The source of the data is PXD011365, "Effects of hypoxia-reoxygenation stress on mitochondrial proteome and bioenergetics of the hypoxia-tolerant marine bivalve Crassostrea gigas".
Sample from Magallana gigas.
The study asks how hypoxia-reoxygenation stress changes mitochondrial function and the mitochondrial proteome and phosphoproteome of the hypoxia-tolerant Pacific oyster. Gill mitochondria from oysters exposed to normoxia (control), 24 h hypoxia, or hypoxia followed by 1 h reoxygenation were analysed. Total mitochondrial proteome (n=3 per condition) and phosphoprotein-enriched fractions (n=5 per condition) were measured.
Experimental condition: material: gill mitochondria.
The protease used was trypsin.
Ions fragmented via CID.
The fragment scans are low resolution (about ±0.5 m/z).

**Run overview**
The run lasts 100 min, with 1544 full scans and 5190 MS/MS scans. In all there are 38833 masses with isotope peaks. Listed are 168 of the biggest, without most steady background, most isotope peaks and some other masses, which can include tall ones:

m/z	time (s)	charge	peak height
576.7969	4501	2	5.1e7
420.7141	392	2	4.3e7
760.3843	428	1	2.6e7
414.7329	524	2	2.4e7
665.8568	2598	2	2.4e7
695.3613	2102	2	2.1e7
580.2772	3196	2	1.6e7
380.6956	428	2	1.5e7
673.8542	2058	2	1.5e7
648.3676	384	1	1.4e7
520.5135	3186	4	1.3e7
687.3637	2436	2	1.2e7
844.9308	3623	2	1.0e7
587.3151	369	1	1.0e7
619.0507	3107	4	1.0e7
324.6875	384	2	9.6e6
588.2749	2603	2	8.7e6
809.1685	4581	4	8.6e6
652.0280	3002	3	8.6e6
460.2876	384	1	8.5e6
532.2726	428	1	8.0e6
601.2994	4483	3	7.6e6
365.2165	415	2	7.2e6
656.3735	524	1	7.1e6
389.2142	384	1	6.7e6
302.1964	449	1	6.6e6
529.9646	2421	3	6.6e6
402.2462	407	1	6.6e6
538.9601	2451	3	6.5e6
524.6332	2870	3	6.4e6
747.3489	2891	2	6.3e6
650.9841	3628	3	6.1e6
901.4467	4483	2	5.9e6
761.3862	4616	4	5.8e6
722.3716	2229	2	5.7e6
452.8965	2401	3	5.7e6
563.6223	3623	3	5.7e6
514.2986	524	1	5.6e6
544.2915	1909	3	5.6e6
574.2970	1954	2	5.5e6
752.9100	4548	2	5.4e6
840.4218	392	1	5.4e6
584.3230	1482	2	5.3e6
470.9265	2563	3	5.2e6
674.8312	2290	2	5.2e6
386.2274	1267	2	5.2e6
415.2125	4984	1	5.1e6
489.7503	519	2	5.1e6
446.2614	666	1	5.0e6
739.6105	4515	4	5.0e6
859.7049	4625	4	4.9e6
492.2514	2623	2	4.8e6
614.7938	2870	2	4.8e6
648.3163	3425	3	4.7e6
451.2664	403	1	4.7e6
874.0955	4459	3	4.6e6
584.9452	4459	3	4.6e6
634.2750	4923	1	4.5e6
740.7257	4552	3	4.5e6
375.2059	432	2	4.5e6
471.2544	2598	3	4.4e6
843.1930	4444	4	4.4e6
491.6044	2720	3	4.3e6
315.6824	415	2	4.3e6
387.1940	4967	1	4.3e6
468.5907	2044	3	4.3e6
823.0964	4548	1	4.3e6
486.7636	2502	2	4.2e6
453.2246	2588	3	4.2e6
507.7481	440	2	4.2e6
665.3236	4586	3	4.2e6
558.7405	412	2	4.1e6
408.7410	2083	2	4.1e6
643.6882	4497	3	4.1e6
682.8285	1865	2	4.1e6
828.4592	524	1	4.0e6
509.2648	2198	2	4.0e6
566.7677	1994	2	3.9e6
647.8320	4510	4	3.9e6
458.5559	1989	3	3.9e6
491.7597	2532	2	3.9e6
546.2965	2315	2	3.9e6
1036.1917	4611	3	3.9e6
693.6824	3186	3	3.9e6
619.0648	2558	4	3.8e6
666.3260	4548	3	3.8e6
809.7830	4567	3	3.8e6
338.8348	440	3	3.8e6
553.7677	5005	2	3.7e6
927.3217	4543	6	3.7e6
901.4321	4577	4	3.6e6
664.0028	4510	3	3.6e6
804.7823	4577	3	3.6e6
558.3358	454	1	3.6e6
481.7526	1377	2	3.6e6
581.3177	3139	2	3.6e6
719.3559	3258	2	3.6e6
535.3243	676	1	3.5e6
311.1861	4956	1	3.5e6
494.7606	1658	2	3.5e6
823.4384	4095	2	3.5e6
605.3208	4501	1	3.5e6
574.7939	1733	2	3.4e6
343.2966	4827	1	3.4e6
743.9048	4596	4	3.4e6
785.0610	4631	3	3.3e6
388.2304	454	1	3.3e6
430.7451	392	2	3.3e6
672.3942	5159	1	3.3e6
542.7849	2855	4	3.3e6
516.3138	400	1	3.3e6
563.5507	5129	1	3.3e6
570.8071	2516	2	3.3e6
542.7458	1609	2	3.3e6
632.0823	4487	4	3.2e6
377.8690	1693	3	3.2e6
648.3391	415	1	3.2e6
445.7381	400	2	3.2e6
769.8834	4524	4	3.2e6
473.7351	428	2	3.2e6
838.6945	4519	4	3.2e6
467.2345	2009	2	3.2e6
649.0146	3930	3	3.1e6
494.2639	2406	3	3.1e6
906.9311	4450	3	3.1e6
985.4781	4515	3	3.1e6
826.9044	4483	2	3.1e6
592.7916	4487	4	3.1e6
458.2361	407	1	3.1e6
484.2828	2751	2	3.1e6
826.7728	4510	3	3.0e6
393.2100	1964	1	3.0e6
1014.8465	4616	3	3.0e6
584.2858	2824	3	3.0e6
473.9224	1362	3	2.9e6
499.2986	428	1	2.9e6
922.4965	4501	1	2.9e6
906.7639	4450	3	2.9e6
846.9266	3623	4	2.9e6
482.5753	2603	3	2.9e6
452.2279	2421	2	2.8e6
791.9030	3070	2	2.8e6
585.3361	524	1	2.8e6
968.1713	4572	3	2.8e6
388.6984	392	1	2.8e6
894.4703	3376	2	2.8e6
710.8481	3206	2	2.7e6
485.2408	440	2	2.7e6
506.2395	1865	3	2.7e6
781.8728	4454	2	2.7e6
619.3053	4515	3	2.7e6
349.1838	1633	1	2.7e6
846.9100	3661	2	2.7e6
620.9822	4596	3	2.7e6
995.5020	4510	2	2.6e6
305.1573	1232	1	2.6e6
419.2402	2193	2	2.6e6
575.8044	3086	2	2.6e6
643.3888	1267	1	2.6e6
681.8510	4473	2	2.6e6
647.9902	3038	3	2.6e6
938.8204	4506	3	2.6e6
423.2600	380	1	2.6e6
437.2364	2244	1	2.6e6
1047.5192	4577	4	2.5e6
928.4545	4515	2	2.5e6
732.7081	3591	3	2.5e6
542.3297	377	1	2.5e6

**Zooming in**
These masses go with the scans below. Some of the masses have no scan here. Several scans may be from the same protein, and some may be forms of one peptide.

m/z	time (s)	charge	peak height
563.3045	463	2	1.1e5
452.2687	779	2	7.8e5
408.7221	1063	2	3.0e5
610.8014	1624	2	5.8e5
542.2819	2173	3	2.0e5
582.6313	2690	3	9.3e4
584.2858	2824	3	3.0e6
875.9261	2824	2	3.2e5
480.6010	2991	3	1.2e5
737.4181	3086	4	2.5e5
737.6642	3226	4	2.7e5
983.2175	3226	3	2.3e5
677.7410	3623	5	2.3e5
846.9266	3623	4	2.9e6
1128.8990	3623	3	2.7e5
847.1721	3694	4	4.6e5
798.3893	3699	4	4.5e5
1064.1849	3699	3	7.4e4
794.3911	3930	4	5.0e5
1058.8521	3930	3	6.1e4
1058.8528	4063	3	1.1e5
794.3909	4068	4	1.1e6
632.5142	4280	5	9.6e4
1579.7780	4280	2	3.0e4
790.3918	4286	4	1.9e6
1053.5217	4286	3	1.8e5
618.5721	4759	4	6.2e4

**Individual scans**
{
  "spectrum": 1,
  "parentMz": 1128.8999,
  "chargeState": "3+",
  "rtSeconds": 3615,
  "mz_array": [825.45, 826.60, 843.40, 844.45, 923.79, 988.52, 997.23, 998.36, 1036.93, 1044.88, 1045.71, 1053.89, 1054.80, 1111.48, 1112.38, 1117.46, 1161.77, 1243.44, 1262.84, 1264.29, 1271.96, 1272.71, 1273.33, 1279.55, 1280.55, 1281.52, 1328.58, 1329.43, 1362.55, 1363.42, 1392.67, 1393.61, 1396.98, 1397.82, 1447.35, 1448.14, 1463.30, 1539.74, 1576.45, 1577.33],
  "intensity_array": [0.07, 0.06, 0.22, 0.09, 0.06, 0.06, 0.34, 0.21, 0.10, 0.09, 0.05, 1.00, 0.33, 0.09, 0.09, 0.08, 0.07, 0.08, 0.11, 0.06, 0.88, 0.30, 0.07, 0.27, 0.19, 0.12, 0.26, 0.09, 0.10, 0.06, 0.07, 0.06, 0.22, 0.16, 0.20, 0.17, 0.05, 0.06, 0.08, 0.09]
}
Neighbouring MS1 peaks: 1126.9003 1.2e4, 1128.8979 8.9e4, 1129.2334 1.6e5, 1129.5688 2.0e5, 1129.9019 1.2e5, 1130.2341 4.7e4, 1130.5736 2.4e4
Shortlist:
- YNDVTHIGYTDLPSRLPTQSSTLYSNNISK, 0.90
Protein: NAD(P) transhydrogenase, mitochondrial (CGI_10012611, K1QU53, Magallana gigas)
Assigned peaks: b7 at 843.40; b7 13C at 844.45; b16^2 at 923.79; y18^2 at 997.23; y28^3 at 1036.93; y19^2 at 1053.89; y20^2 at 1111.48; y21^2 at 1161.77; y22^2 at 1243.44; y23-H2O^2 at 1262.84; y23^2 at 1271.96; b11 at 1279.55; y24^2 at 1328.58; b24^2 at 1362.55; b12 at 1392.67; b12 13C at 1393.61; y25^2 or b25-H2O^2 at 1396.98; y26^2 at 1447.35; y14 at 1539.74; b28^2 at 1576.45

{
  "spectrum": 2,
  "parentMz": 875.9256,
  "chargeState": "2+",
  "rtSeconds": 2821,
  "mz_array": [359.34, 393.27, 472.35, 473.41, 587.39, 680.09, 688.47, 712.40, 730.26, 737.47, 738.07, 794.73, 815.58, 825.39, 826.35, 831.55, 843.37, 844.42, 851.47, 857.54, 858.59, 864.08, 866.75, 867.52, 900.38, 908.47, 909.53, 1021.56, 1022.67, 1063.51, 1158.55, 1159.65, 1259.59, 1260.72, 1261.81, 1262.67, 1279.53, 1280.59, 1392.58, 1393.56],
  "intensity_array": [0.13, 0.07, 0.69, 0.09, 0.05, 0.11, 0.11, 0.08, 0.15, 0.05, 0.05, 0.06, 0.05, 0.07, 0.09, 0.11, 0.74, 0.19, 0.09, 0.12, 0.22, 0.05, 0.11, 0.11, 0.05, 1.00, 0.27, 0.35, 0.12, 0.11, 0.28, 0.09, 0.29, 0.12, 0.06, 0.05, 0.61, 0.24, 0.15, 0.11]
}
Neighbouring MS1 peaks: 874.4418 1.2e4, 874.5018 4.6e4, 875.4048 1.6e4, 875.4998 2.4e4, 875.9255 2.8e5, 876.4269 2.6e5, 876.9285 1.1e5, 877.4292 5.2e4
Against scan 1, the neutral mass is about 1633.84 Da lighter. Shared peaks include that scan's b7, b11 and b12.
Shortlist:
- YNDVTHIGYTDLPSR, 0.99
Protein: NAD(P) transhydrogenase, mitochondrial (CGI_10012611, K1QU53, Magallana gigas)
Assigned peaks: y3 at 359.34; b3 at 393.27; y4 at 472.35; y4 13C at 473.41; y5 at 587.39; y12^2 at 680.09; y6 at 688.47; b6-H2O at 712.40; b6 at 730.26; y13^2 at 737.47; y14^2 at 794.73; b7-H2O at 825.39; b7-NH3 at 826.35; b7 at 843.37; b7 13C at 844.42; y7 at 851.47; parent-H2O^2 at 866.75; b8 at 900.38; y8 at 908.47; y8 13C at 909.53; y9 at 1021.56; y9 13C at 1022.67; b9 at 1063.51; y10 at 1158.55; y10 13C at 1159.65; y11 at 1259.59; y11 13C at 1260.72; b11 at 1279.53; b11 13C at 1280.59; b12 at 1392.58; b12 13C at 1393.56

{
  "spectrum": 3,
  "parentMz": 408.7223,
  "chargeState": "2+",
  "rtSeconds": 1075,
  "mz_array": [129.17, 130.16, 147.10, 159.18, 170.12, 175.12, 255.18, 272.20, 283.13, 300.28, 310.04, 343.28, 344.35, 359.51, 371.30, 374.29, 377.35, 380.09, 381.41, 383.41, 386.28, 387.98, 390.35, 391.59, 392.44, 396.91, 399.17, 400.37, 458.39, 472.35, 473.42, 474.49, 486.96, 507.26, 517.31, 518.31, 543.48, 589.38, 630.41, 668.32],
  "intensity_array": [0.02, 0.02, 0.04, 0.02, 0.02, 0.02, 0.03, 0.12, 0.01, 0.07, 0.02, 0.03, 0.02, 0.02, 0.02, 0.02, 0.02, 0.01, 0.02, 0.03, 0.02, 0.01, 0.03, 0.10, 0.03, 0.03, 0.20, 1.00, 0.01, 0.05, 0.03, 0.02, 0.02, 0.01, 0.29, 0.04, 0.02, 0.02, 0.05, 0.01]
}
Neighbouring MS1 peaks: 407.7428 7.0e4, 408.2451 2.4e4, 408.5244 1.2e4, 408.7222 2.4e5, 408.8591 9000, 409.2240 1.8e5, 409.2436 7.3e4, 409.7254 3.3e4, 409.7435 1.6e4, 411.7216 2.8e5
Shortlist: no confident match

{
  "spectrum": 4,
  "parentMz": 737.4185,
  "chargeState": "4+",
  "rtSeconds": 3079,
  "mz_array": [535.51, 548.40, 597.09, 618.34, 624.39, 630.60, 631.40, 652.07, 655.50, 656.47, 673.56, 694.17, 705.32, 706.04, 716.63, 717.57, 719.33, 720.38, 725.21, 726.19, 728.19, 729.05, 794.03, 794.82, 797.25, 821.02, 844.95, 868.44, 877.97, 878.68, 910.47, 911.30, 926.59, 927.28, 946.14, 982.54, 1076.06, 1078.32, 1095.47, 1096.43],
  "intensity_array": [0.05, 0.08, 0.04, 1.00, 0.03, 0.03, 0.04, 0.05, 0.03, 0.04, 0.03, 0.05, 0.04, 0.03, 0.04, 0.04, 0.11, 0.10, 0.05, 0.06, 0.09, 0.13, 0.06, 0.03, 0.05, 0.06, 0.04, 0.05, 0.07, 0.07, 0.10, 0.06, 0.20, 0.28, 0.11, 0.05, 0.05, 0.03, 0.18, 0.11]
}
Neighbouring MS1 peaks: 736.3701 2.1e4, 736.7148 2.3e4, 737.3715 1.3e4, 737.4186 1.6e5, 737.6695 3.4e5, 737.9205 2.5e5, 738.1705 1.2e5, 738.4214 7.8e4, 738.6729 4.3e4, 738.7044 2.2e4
Shortlist:
- GSIVVQNGQVLPPAPPPKLDAAPAAAAAPTK, 0.60
Protein: NAD(P) transhydrogenase, mitochondrial (CGI_10012611, K1QU53, Magallana gigas), if the peptide is right
Assigned peaks: b11^2 at 548.40; y20^3 at 618.34; y17^2 at 794.03; y9 at 797.25; y10 at 868.44; y19^2 at 877.97; y20^2 at 926.59; b10 at 982.54; b11 at 1095.47

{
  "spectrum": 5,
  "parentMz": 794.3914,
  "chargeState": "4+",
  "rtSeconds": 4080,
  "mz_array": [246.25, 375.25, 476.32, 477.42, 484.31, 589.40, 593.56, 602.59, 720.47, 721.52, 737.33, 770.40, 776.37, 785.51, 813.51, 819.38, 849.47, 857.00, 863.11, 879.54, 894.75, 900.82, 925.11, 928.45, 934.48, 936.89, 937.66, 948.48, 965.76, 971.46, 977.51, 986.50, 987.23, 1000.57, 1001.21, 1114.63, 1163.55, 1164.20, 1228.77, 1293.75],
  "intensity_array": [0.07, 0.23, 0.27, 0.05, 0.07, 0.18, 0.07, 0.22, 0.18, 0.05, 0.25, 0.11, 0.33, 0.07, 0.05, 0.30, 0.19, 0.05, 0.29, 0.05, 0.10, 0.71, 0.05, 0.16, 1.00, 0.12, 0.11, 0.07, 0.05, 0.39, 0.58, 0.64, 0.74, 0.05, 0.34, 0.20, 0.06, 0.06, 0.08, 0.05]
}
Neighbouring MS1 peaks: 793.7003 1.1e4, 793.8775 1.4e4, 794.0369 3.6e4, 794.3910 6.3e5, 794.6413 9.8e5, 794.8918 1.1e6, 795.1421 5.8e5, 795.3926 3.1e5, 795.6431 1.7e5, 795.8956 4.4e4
Shortlist:
- STGTGKPM(ox)EITGTHTEIDVPSAVEMITEAR, 0.90
Protein: NAD(P) transhydrogenase, mitochondrial (CGI_10012611, K1QU53, Magallana gigas)
Assigned peaks: y3 at 375.25; y4 at 476.32; y4 13C at 477.42; y5 at 589.40; y11^2 at 602.59; y6 at 720.47; y6 13C at 721.52; b23-H2O^3 or b23-NH3^3 at 770.40; b8 at 776.37; b24^3 at 819.38; y7 at 849.47; b25^3 at 863.11; b17^2 at 879.54; b26^3 at 900.82; b27^3 at 934.48; b18^2 at 936.89; y8 at 948.48; b19^2 at 986.50; b29^3 at 1001.21; b23^2 at 1163.55; b25^2 at 1293.75

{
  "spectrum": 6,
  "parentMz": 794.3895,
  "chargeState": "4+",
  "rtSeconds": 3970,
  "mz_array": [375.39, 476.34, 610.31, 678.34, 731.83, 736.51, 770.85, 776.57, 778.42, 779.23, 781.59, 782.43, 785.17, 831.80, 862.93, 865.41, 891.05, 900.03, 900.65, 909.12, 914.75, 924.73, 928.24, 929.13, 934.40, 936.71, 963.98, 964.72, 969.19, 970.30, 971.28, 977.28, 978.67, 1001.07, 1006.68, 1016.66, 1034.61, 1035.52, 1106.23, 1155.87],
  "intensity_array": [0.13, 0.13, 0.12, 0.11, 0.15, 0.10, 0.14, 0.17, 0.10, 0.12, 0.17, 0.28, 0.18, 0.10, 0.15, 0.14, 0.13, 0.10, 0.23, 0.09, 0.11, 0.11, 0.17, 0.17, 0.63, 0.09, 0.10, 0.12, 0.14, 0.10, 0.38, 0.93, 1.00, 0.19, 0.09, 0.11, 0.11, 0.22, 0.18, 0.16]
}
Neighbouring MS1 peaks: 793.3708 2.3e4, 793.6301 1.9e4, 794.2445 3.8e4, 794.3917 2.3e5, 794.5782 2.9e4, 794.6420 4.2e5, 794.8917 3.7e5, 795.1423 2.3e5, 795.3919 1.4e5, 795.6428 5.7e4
Same precursor as scan 5, but 2 min earlier. A modification may sit on another residue here, which would move the fragments between the two sites. Recurring here: scan 5's b26^3, b27^3, b29^3, y3 and y4.
Shortlist:
- STGTGKPMEITGTHTEIDVPSAVEM(ox)ITEAR, 0.90
Protein: NAD(P) transhydrogenase, mitochondrial (CGI_10012611, K1QU53, Magallana gigas)
Assigned peaks: y3 at 375.39; y4 at 476.34; y11^2 at 610.31; y6 at 736.51; y7 at 865.41; b26^3 at 900.65; y25^3 at 924.73; b18^2 at 929.13; b27^3 at 934.40; y8 at 964.72; y27-H2O^3 or b28-H2O^3 at 971.28; b28^3 or y27^3 at 977.28; b19^2 at 978.67; b29^3 at 1001.07; y9 at 1035.52; b22^2 at 1106.23; b23^2 at 1155.87

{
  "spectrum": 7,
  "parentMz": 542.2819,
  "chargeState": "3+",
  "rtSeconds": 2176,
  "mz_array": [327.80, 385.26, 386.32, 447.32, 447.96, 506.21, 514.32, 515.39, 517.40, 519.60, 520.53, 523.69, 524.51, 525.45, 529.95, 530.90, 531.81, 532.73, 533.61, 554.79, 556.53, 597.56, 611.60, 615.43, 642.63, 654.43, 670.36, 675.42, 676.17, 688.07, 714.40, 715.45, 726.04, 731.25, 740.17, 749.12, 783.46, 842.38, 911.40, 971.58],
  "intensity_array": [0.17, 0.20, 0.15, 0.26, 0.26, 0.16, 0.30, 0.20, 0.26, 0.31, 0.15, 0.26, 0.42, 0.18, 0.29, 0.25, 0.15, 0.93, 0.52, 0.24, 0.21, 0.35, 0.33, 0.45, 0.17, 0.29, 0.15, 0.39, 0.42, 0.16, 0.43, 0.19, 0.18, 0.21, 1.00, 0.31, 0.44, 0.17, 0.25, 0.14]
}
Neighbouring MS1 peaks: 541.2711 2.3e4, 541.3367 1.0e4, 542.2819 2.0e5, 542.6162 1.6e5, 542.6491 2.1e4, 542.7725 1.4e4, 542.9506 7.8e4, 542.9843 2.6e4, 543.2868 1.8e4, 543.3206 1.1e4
Shortlist:
- RLDETVQEHLQEK, 0.99
Protein: Rho guanine nucleotide exchange factor 12 (A0A8W8LA03, Magallana gigas)
Assigned peaks: y5^2 at 327.80; b3 at 385.26; y8^2 at 506.21; b4 at 514.32; y4 at 517.40; b9^2 at 554.79; y9^2 at 556.53; b10^2 at 611.60; b5 at 615.43; y5 at 654.43; b11^2 at 675.42; b6 at 714.40; b6 13C at 715.45; y12-H2O^2 at 726.04; b12^2 at 740.17; y6 at 783.46; b7 at 842.38; y7 at 911.40; b8 at 971.58

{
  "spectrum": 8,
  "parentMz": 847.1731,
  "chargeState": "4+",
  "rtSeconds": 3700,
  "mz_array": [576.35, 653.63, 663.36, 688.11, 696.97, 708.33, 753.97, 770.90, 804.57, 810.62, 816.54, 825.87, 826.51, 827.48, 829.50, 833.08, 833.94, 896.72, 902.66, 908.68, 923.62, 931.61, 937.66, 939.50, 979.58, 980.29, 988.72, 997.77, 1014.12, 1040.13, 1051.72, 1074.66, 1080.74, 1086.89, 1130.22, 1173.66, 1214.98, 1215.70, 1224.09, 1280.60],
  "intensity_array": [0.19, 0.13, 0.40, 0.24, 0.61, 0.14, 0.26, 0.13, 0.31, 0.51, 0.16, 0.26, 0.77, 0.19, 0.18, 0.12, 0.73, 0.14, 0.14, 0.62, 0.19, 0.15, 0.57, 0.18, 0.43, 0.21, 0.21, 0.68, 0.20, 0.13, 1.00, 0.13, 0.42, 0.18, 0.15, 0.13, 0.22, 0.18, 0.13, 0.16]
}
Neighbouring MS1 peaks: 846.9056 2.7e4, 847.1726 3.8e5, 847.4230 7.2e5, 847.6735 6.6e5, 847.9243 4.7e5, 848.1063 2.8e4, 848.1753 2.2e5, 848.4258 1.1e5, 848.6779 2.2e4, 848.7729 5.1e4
Shortlist:
- YNDVTHIGYTDLPSRLPTQSSTLYSNN(deam)ISK, 0.50
- YNDVTHIGYTDLPSRLPTQSSTLYSN(deam)NISK, 0.45
Protein: NAD(P) transhydrogenase, mitochondrial (CGI_10012611, K1QU53, Magallana gigas)
Assigned peaks (top candidate): y5 at 576.35; y6 at 663.36; b12^2 at 696.97; b20^3 at 753.97; y14^2 at 770.90; b22^3 at 816.54; y7 at 826.51; y22^3 at 829.50; b24^3 at 908.68; b16^2 at 923.62; b25^3 at 937.66; y8 at 939.50; y18-H2O^2 at 988.72; y18^2 at 997.77; b28^3 at 1051.72; b29^3 at 1080.74; b19^2 at 1086.89; b20^2 at 1130.22; b21^2 at 1173.66; b22^2 at 1224.09; b23^2 at 1280.60

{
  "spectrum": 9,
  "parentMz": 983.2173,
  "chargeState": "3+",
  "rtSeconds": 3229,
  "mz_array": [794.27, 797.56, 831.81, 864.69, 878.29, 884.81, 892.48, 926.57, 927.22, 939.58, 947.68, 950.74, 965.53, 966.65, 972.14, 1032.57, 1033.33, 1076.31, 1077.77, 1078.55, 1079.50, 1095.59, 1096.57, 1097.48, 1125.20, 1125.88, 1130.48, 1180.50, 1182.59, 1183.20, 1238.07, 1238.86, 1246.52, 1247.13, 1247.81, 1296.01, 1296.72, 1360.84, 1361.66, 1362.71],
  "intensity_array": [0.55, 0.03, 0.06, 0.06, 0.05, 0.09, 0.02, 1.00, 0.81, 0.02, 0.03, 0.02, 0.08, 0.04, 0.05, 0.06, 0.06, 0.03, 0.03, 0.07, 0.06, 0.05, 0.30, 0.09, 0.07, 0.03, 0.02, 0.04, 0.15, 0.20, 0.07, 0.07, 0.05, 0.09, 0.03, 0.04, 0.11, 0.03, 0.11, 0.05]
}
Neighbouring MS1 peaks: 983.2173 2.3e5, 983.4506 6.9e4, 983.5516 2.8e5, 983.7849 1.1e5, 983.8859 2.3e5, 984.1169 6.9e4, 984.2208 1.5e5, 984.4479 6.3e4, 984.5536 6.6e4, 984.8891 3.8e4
Shortlist:
- GSIVVQN(deam)GQVLPPAPPPKLDAAPAAAAAPTK, 0.85
Protein: NAD(P) transhydrogenase, mitochondrial (CGI_10012611, K1QU53, Magallana gigas)
Assigned peaks: y17^2 at 794.27; y9 at 797.56; y20^2 at 926.57; y11 at 939.58; b19^2 at 947.68; b10-H2O at 965.53; b10-H2O 13C at 966.65; b22^2 at 1076.31; b11-H2O at 1078.55; b11 or y23^2 at 1096.57; y25^2 at 1182.59; y26^2 at 1247.13; b14 at 1361.66; b14 13C at 1362.71

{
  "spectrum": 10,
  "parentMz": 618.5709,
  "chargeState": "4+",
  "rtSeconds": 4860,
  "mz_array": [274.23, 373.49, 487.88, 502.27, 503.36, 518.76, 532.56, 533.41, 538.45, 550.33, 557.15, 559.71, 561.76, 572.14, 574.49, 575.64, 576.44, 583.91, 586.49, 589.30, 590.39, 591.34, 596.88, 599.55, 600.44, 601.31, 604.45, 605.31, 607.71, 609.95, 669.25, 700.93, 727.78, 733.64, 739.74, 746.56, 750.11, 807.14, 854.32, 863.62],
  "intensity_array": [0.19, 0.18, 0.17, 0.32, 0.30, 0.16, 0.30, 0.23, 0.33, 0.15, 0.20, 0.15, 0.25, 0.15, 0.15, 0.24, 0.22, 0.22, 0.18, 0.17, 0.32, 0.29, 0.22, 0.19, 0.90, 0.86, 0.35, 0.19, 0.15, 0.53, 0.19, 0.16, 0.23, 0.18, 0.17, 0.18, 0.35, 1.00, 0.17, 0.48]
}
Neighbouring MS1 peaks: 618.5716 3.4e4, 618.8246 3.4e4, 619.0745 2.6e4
Shortlist:
- LLLSMGEKDHFNINLEDEVVR, 0.90
Protein: NAD(P) transhydrogenase, mitochondrial (CGI_10012611, K1QU53, Magallana gigas)
Assigned peaks: y2 at 274.23; y4 at 502.27; b14^3 at 538.45; y6 at 746.56; b13^2 at 750.11; b14^2 at 807.14; b15^2 at 863.62

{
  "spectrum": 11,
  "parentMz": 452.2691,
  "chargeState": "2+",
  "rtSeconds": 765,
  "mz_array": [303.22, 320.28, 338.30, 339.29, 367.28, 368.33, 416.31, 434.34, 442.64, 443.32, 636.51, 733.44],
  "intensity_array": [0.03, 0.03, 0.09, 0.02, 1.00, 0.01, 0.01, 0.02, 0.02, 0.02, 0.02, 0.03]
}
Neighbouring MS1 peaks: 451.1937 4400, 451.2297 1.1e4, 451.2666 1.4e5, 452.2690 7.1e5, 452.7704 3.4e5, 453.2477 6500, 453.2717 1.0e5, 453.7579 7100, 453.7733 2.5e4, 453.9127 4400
Shortlist:
- VAPPPPPTK, 0.90
Protein: NAD(P) transhydrogenase, mitochondrial (CGI_10012611, K1QU53, Magallana gigas)
Assigned peaks: y7^2 at 367.28; y7 at 733.44

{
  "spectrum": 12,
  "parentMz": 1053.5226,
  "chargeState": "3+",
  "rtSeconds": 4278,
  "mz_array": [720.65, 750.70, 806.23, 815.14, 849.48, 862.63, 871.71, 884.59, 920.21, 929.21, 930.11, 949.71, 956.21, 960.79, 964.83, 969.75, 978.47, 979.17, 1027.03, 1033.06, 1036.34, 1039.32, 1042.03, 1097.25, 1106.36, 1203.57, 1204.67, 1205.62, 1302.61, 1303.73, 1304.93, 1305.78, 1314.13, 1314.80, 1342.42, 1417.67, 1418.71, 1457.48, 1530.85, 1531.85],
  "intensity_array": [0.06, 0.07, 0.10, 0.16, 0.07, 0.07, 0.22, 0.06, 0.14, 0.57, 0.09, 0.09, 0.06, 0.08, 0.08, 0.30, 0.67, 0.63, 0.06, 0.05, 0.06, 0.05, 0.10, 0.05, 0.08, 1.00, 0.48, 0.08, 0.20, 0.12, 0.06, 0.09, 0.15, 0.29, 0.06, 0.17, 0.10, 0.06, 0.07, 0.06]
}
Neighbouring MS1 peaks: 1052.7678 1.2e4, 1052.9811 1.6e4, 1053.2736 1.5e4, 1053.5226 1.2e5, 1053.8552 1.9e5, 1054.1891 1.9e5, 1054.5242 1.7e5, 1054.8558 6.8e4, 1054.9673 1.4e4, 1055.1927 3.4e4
Against scan 6, the neutral mass is about 15.98 Da lighter. Recurring here: scan 6's b18^2 and b19^2. Shifted by that mass: scan 6's y7 to 849.48.
Shortlist:
- STGTGKPMEITGTHTEIDVPSAVEMITEAR, 0.90
Protein: NAD(P) transhydrogenase, mitochondrial (CGI_10012611, K1QU53, Magallana gigas)
Assigned peaks: b15^2 at 750.70; b16-H2O^2 or b16-NH3^2 at 806.23; b16^2 at 815.14; y7 at 849.48; b17^2 at 871.71; b18^2 at 929.21; y17^2 at 949.71; b19-H2O^2 at 969.75; b19^2 at 978.47; b20^2 at 1027.03; y11 at 1203.57; y11 13C at 1204.67; y12 at 1302.61; y12 13C at 1303.73; y24^2 at 1314.13; b26^2 at 1342.42; y13 at 1417.67; y13 13C at 1418.71; y14 at 1530.85; y14 13C at 1531.85

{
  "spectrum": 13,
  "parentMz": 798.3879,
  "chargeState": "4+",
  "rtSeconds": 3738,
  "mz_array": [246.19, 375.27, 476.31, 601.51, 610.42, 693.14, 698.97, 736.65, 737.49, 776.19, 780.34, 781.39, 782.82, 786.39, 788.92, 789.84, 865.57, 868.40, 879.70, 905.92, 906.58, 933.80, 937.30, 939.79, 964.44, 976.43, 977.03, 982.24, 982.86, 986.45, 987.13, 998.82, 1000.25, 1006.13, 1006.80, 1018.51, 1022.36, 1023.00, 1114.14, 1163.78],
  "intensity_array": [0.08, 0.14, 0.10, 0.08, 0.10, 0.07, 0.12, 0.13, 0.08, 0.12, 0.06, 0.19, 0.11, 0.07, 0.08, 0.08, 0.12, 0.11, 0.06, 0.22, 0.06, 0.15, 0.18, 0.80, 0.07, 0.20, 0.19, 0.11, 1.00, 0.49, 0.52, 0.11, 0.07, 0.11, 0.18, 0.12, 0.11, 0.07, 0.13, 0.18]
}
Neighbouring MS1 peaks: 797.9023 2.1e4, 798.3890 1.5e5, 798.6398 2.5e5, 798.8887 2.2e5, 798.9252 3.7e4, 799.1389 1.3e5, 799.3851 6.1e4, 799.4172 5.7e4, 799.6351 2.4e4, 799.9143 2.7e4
Compared with scan 5, the neutral mass is about 15.99 Da heavier. Shared peaks include that scan's b17^2, b18^2, b19^2, b23^2, y3 and y4. Shifted by that mass, divided by the ion's charge: scan 5's b25^3 to 868.40, b26^3 to 905.92, b27^3 to 939.79, y6 to 736.65, y7 to 865.57.
Shortlist:
- STGTGKPM(ox)EITGTHTEIDVPSAVEM(ox)ITEAR, 0.90
Protein: NAD(P) transhydrogenase, mitochondrial (CGI_10012611, K1QU53, Magallana gigas)
Assigned peaks: y2 or b3 at 246.19; y3 at 375.27; y4 at 476.31; y11^2 at 610.42; y6 at 736.65; y6 13C at 737.49; b23^3 or b8 at 776.19; y7 at 865.57; b25^3 at 868.40; b17^2 at 879.70; b26^3 at 905.92; b18^2 at 937.30; b27^3 at 939.79; y8 at 964.44; y27^3 or b28^3 at 982.86; b19^2 at 986.45; b10 at 1018.51; b22^2 at 1114.14; b23^2 at 1163.78

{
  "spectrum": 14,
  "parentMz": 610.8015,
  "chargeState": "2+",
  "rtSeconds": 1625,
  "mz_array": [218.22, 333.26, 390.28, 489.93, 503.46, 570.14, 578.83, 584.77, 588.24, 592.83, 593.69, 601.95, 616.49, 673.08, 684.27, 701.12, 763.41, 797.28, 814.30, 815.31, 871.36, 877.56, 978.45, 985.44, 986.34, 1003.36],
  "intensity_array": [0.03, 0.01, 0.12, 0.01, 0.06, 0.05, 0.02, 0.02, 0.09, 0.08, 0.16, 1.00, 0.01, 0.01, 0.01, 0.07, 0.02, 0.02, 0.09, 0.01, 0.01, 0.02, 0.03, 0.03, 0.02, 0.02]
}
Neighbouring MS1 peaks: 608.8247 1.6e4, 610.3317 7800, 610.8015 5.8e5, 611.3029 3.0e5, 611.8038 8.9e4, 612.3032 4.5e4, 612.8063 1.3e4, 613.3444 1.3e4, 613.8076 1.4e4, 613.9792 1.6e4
Shortlist:
- QNTNM(ox)LLGDAK, 0.99
Protein: NAD(P) transhydrogenase, mitochondrial (CGI_10012611, K1QU53, Magallana gigas)
Assigned peaks: y2 at 218.22; y3 at 333.26; y4 at 390.28; y5 at 503.46; b5-NH3 at 588.24; parent-H2O^2 at 601.95; b6-NH3 at 701.12; b7-NH3 at 814.30; b7-NH3 13C at 815.31; y9 at 978.45; b9-H2O at 985.44; b9-H2O 13C at 986.34

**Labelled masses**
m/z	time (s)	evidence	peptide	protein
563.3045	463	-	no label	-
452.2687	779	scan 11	VAPPPPPTK	NAD(P) transhydrogenase, mitochondrial (K1QU53)
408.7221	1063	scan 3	no label	-
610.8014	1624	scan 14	QNTNM(ox)LLGDAK	NAD(P) transhydrogenase, mitochondrial (K1QU53)
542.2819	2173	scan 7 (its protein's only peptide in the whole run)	RLDETVQEHLQEK	Rho guanine nucleotide exchange factor 12 (A0A8W8LA03) (rests on one peptide)
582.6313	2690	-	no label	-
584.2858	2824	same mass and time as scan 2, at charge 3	YNDVTHIGYTDLPSR	NAD(P) transhydrogenase, mitochondrial (K1QU53)
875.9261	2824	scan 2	YNDVTHIGYTDLPSR	NAD(P) transhydrogenase, mitochondrial (K1QU53)
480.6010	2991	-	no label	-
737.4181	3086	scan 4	GSIVVQNGQVLPPAPPPKLDAAPAAAAAPTK (uncertain)	NAD(P) transhydrogenase, mitochondrial (K1QU53), if the peptide is right
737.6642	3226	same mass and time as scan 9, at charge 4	GSIVVQN(deam)GQVLPPAPPPKLDAAPAAAAAPTK	NAD(P) transhydrogenase, mitochondrial (K1QU53)
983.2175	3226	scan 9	GSIVVQN(deam)GQVLPPAPPPKLDAAPAAAAAPTK	NAD(P) transhydrogenase, mitochondrial (K1QU53)
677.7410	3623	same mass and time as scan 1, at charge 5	YNDVTHIGYTDLPSRLPTQSSTLYSNNISK	NAD(P) transhydrogenase, mitochondrial (K1QU53)
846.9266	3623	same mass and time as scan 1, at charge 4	YNDVTHIGYTDLPSRLPTQSSTLYSNNISK	NAD(P) transhydrogenase, mitochondrial (K1QU53)
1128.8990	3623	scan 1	YNDVTHIGYTDLPSRLPTQSSTLYSNNISK	NAD(P) transhydrogenase, mitochondrial (K1QU53)
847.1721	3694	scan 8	YNDVTHIGYTDLPSRLPTQSSTLYSNN(deam)ISK (site uncertain)	NAD(P) transhydrogenase, mitochondrial (K1QU53)
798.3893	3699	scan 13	STGTGKPM(ox)EITGTHTEIDVPSAVEM(ox)ITEAR	NAD(P) transhydrogenase, mitochondrial (K1QU53)
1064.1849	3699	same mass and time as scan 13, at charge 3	STGTGKPM(ox)EITGTHTEIDVPSAVEM(ox)ITEAR	NAD(P) transhydrogenase, mitochondrial (K1QU53)
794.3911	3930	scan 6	STGTGKPMEITGTHTEIDVPSAVEM(ox)ITEAR	NAD(P) transhydrogenase, mitochondrial (K1QU53)
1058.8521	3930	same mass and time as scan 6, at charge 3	STGTGKPMEITGTHTEIDVPSAVEM(ox)ITEAR	NAD(P) transhydrogenase, mitochondrial (K1QU53)
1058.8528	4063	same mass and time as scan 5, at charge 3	STGTGKPM(ox)EITGTHTEIDVPSAVEMITEAR	NAD(P) transhydrogenase, mitochondrial (K1QU53)
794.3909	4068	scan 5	STGTGKPM(ox)EITGTHTEIDVPSAVEMITEAR	NAD(P) transhydrogenase, mitochondrial (K1QU53)
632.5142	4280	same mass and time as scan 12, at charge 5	STGTGKPMEITGTHTEIDVPSAVEMITEAR	NAD(P) transhydrogenase, mitochondrial (K1QU53)
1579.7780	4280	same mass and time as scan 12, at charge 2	STGTGKPMEITGTHTEIDVPSAVEMITEAR	NAD(P) transhydrogenase, mitochondrial (K1QU53)
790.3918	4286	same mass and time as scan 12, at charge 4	STGTGKPMEITGTHTEIDVPSAVEMITEAR	NAD(P) transhydrogenase, mitochondrial (K1QU53)
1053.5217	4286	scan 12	STGTGKPMEITGTHTEIDVPSAVEMITEAR	NAD(P) transhydrogenase, mitochondrial (K1QU53)
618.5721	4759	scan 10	LLLSMGEKDHFNINLEDEVVR	NAD(P) transhydrogenase, mitochondrial (K1QU53)

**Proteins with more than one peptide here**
- Scans 1, 2, 5, 6, 8, 9, 10, 11, 12, 13 and 14: 7 peptides of NAD(P) transhydrogenase, mitochondrial (CGI_10012611, K1QU53, Magallana gigas). These scans cover residues 558-648, 1078-1107 and 1242-1252 of its 1269 residues. Scan 4 may belong here too.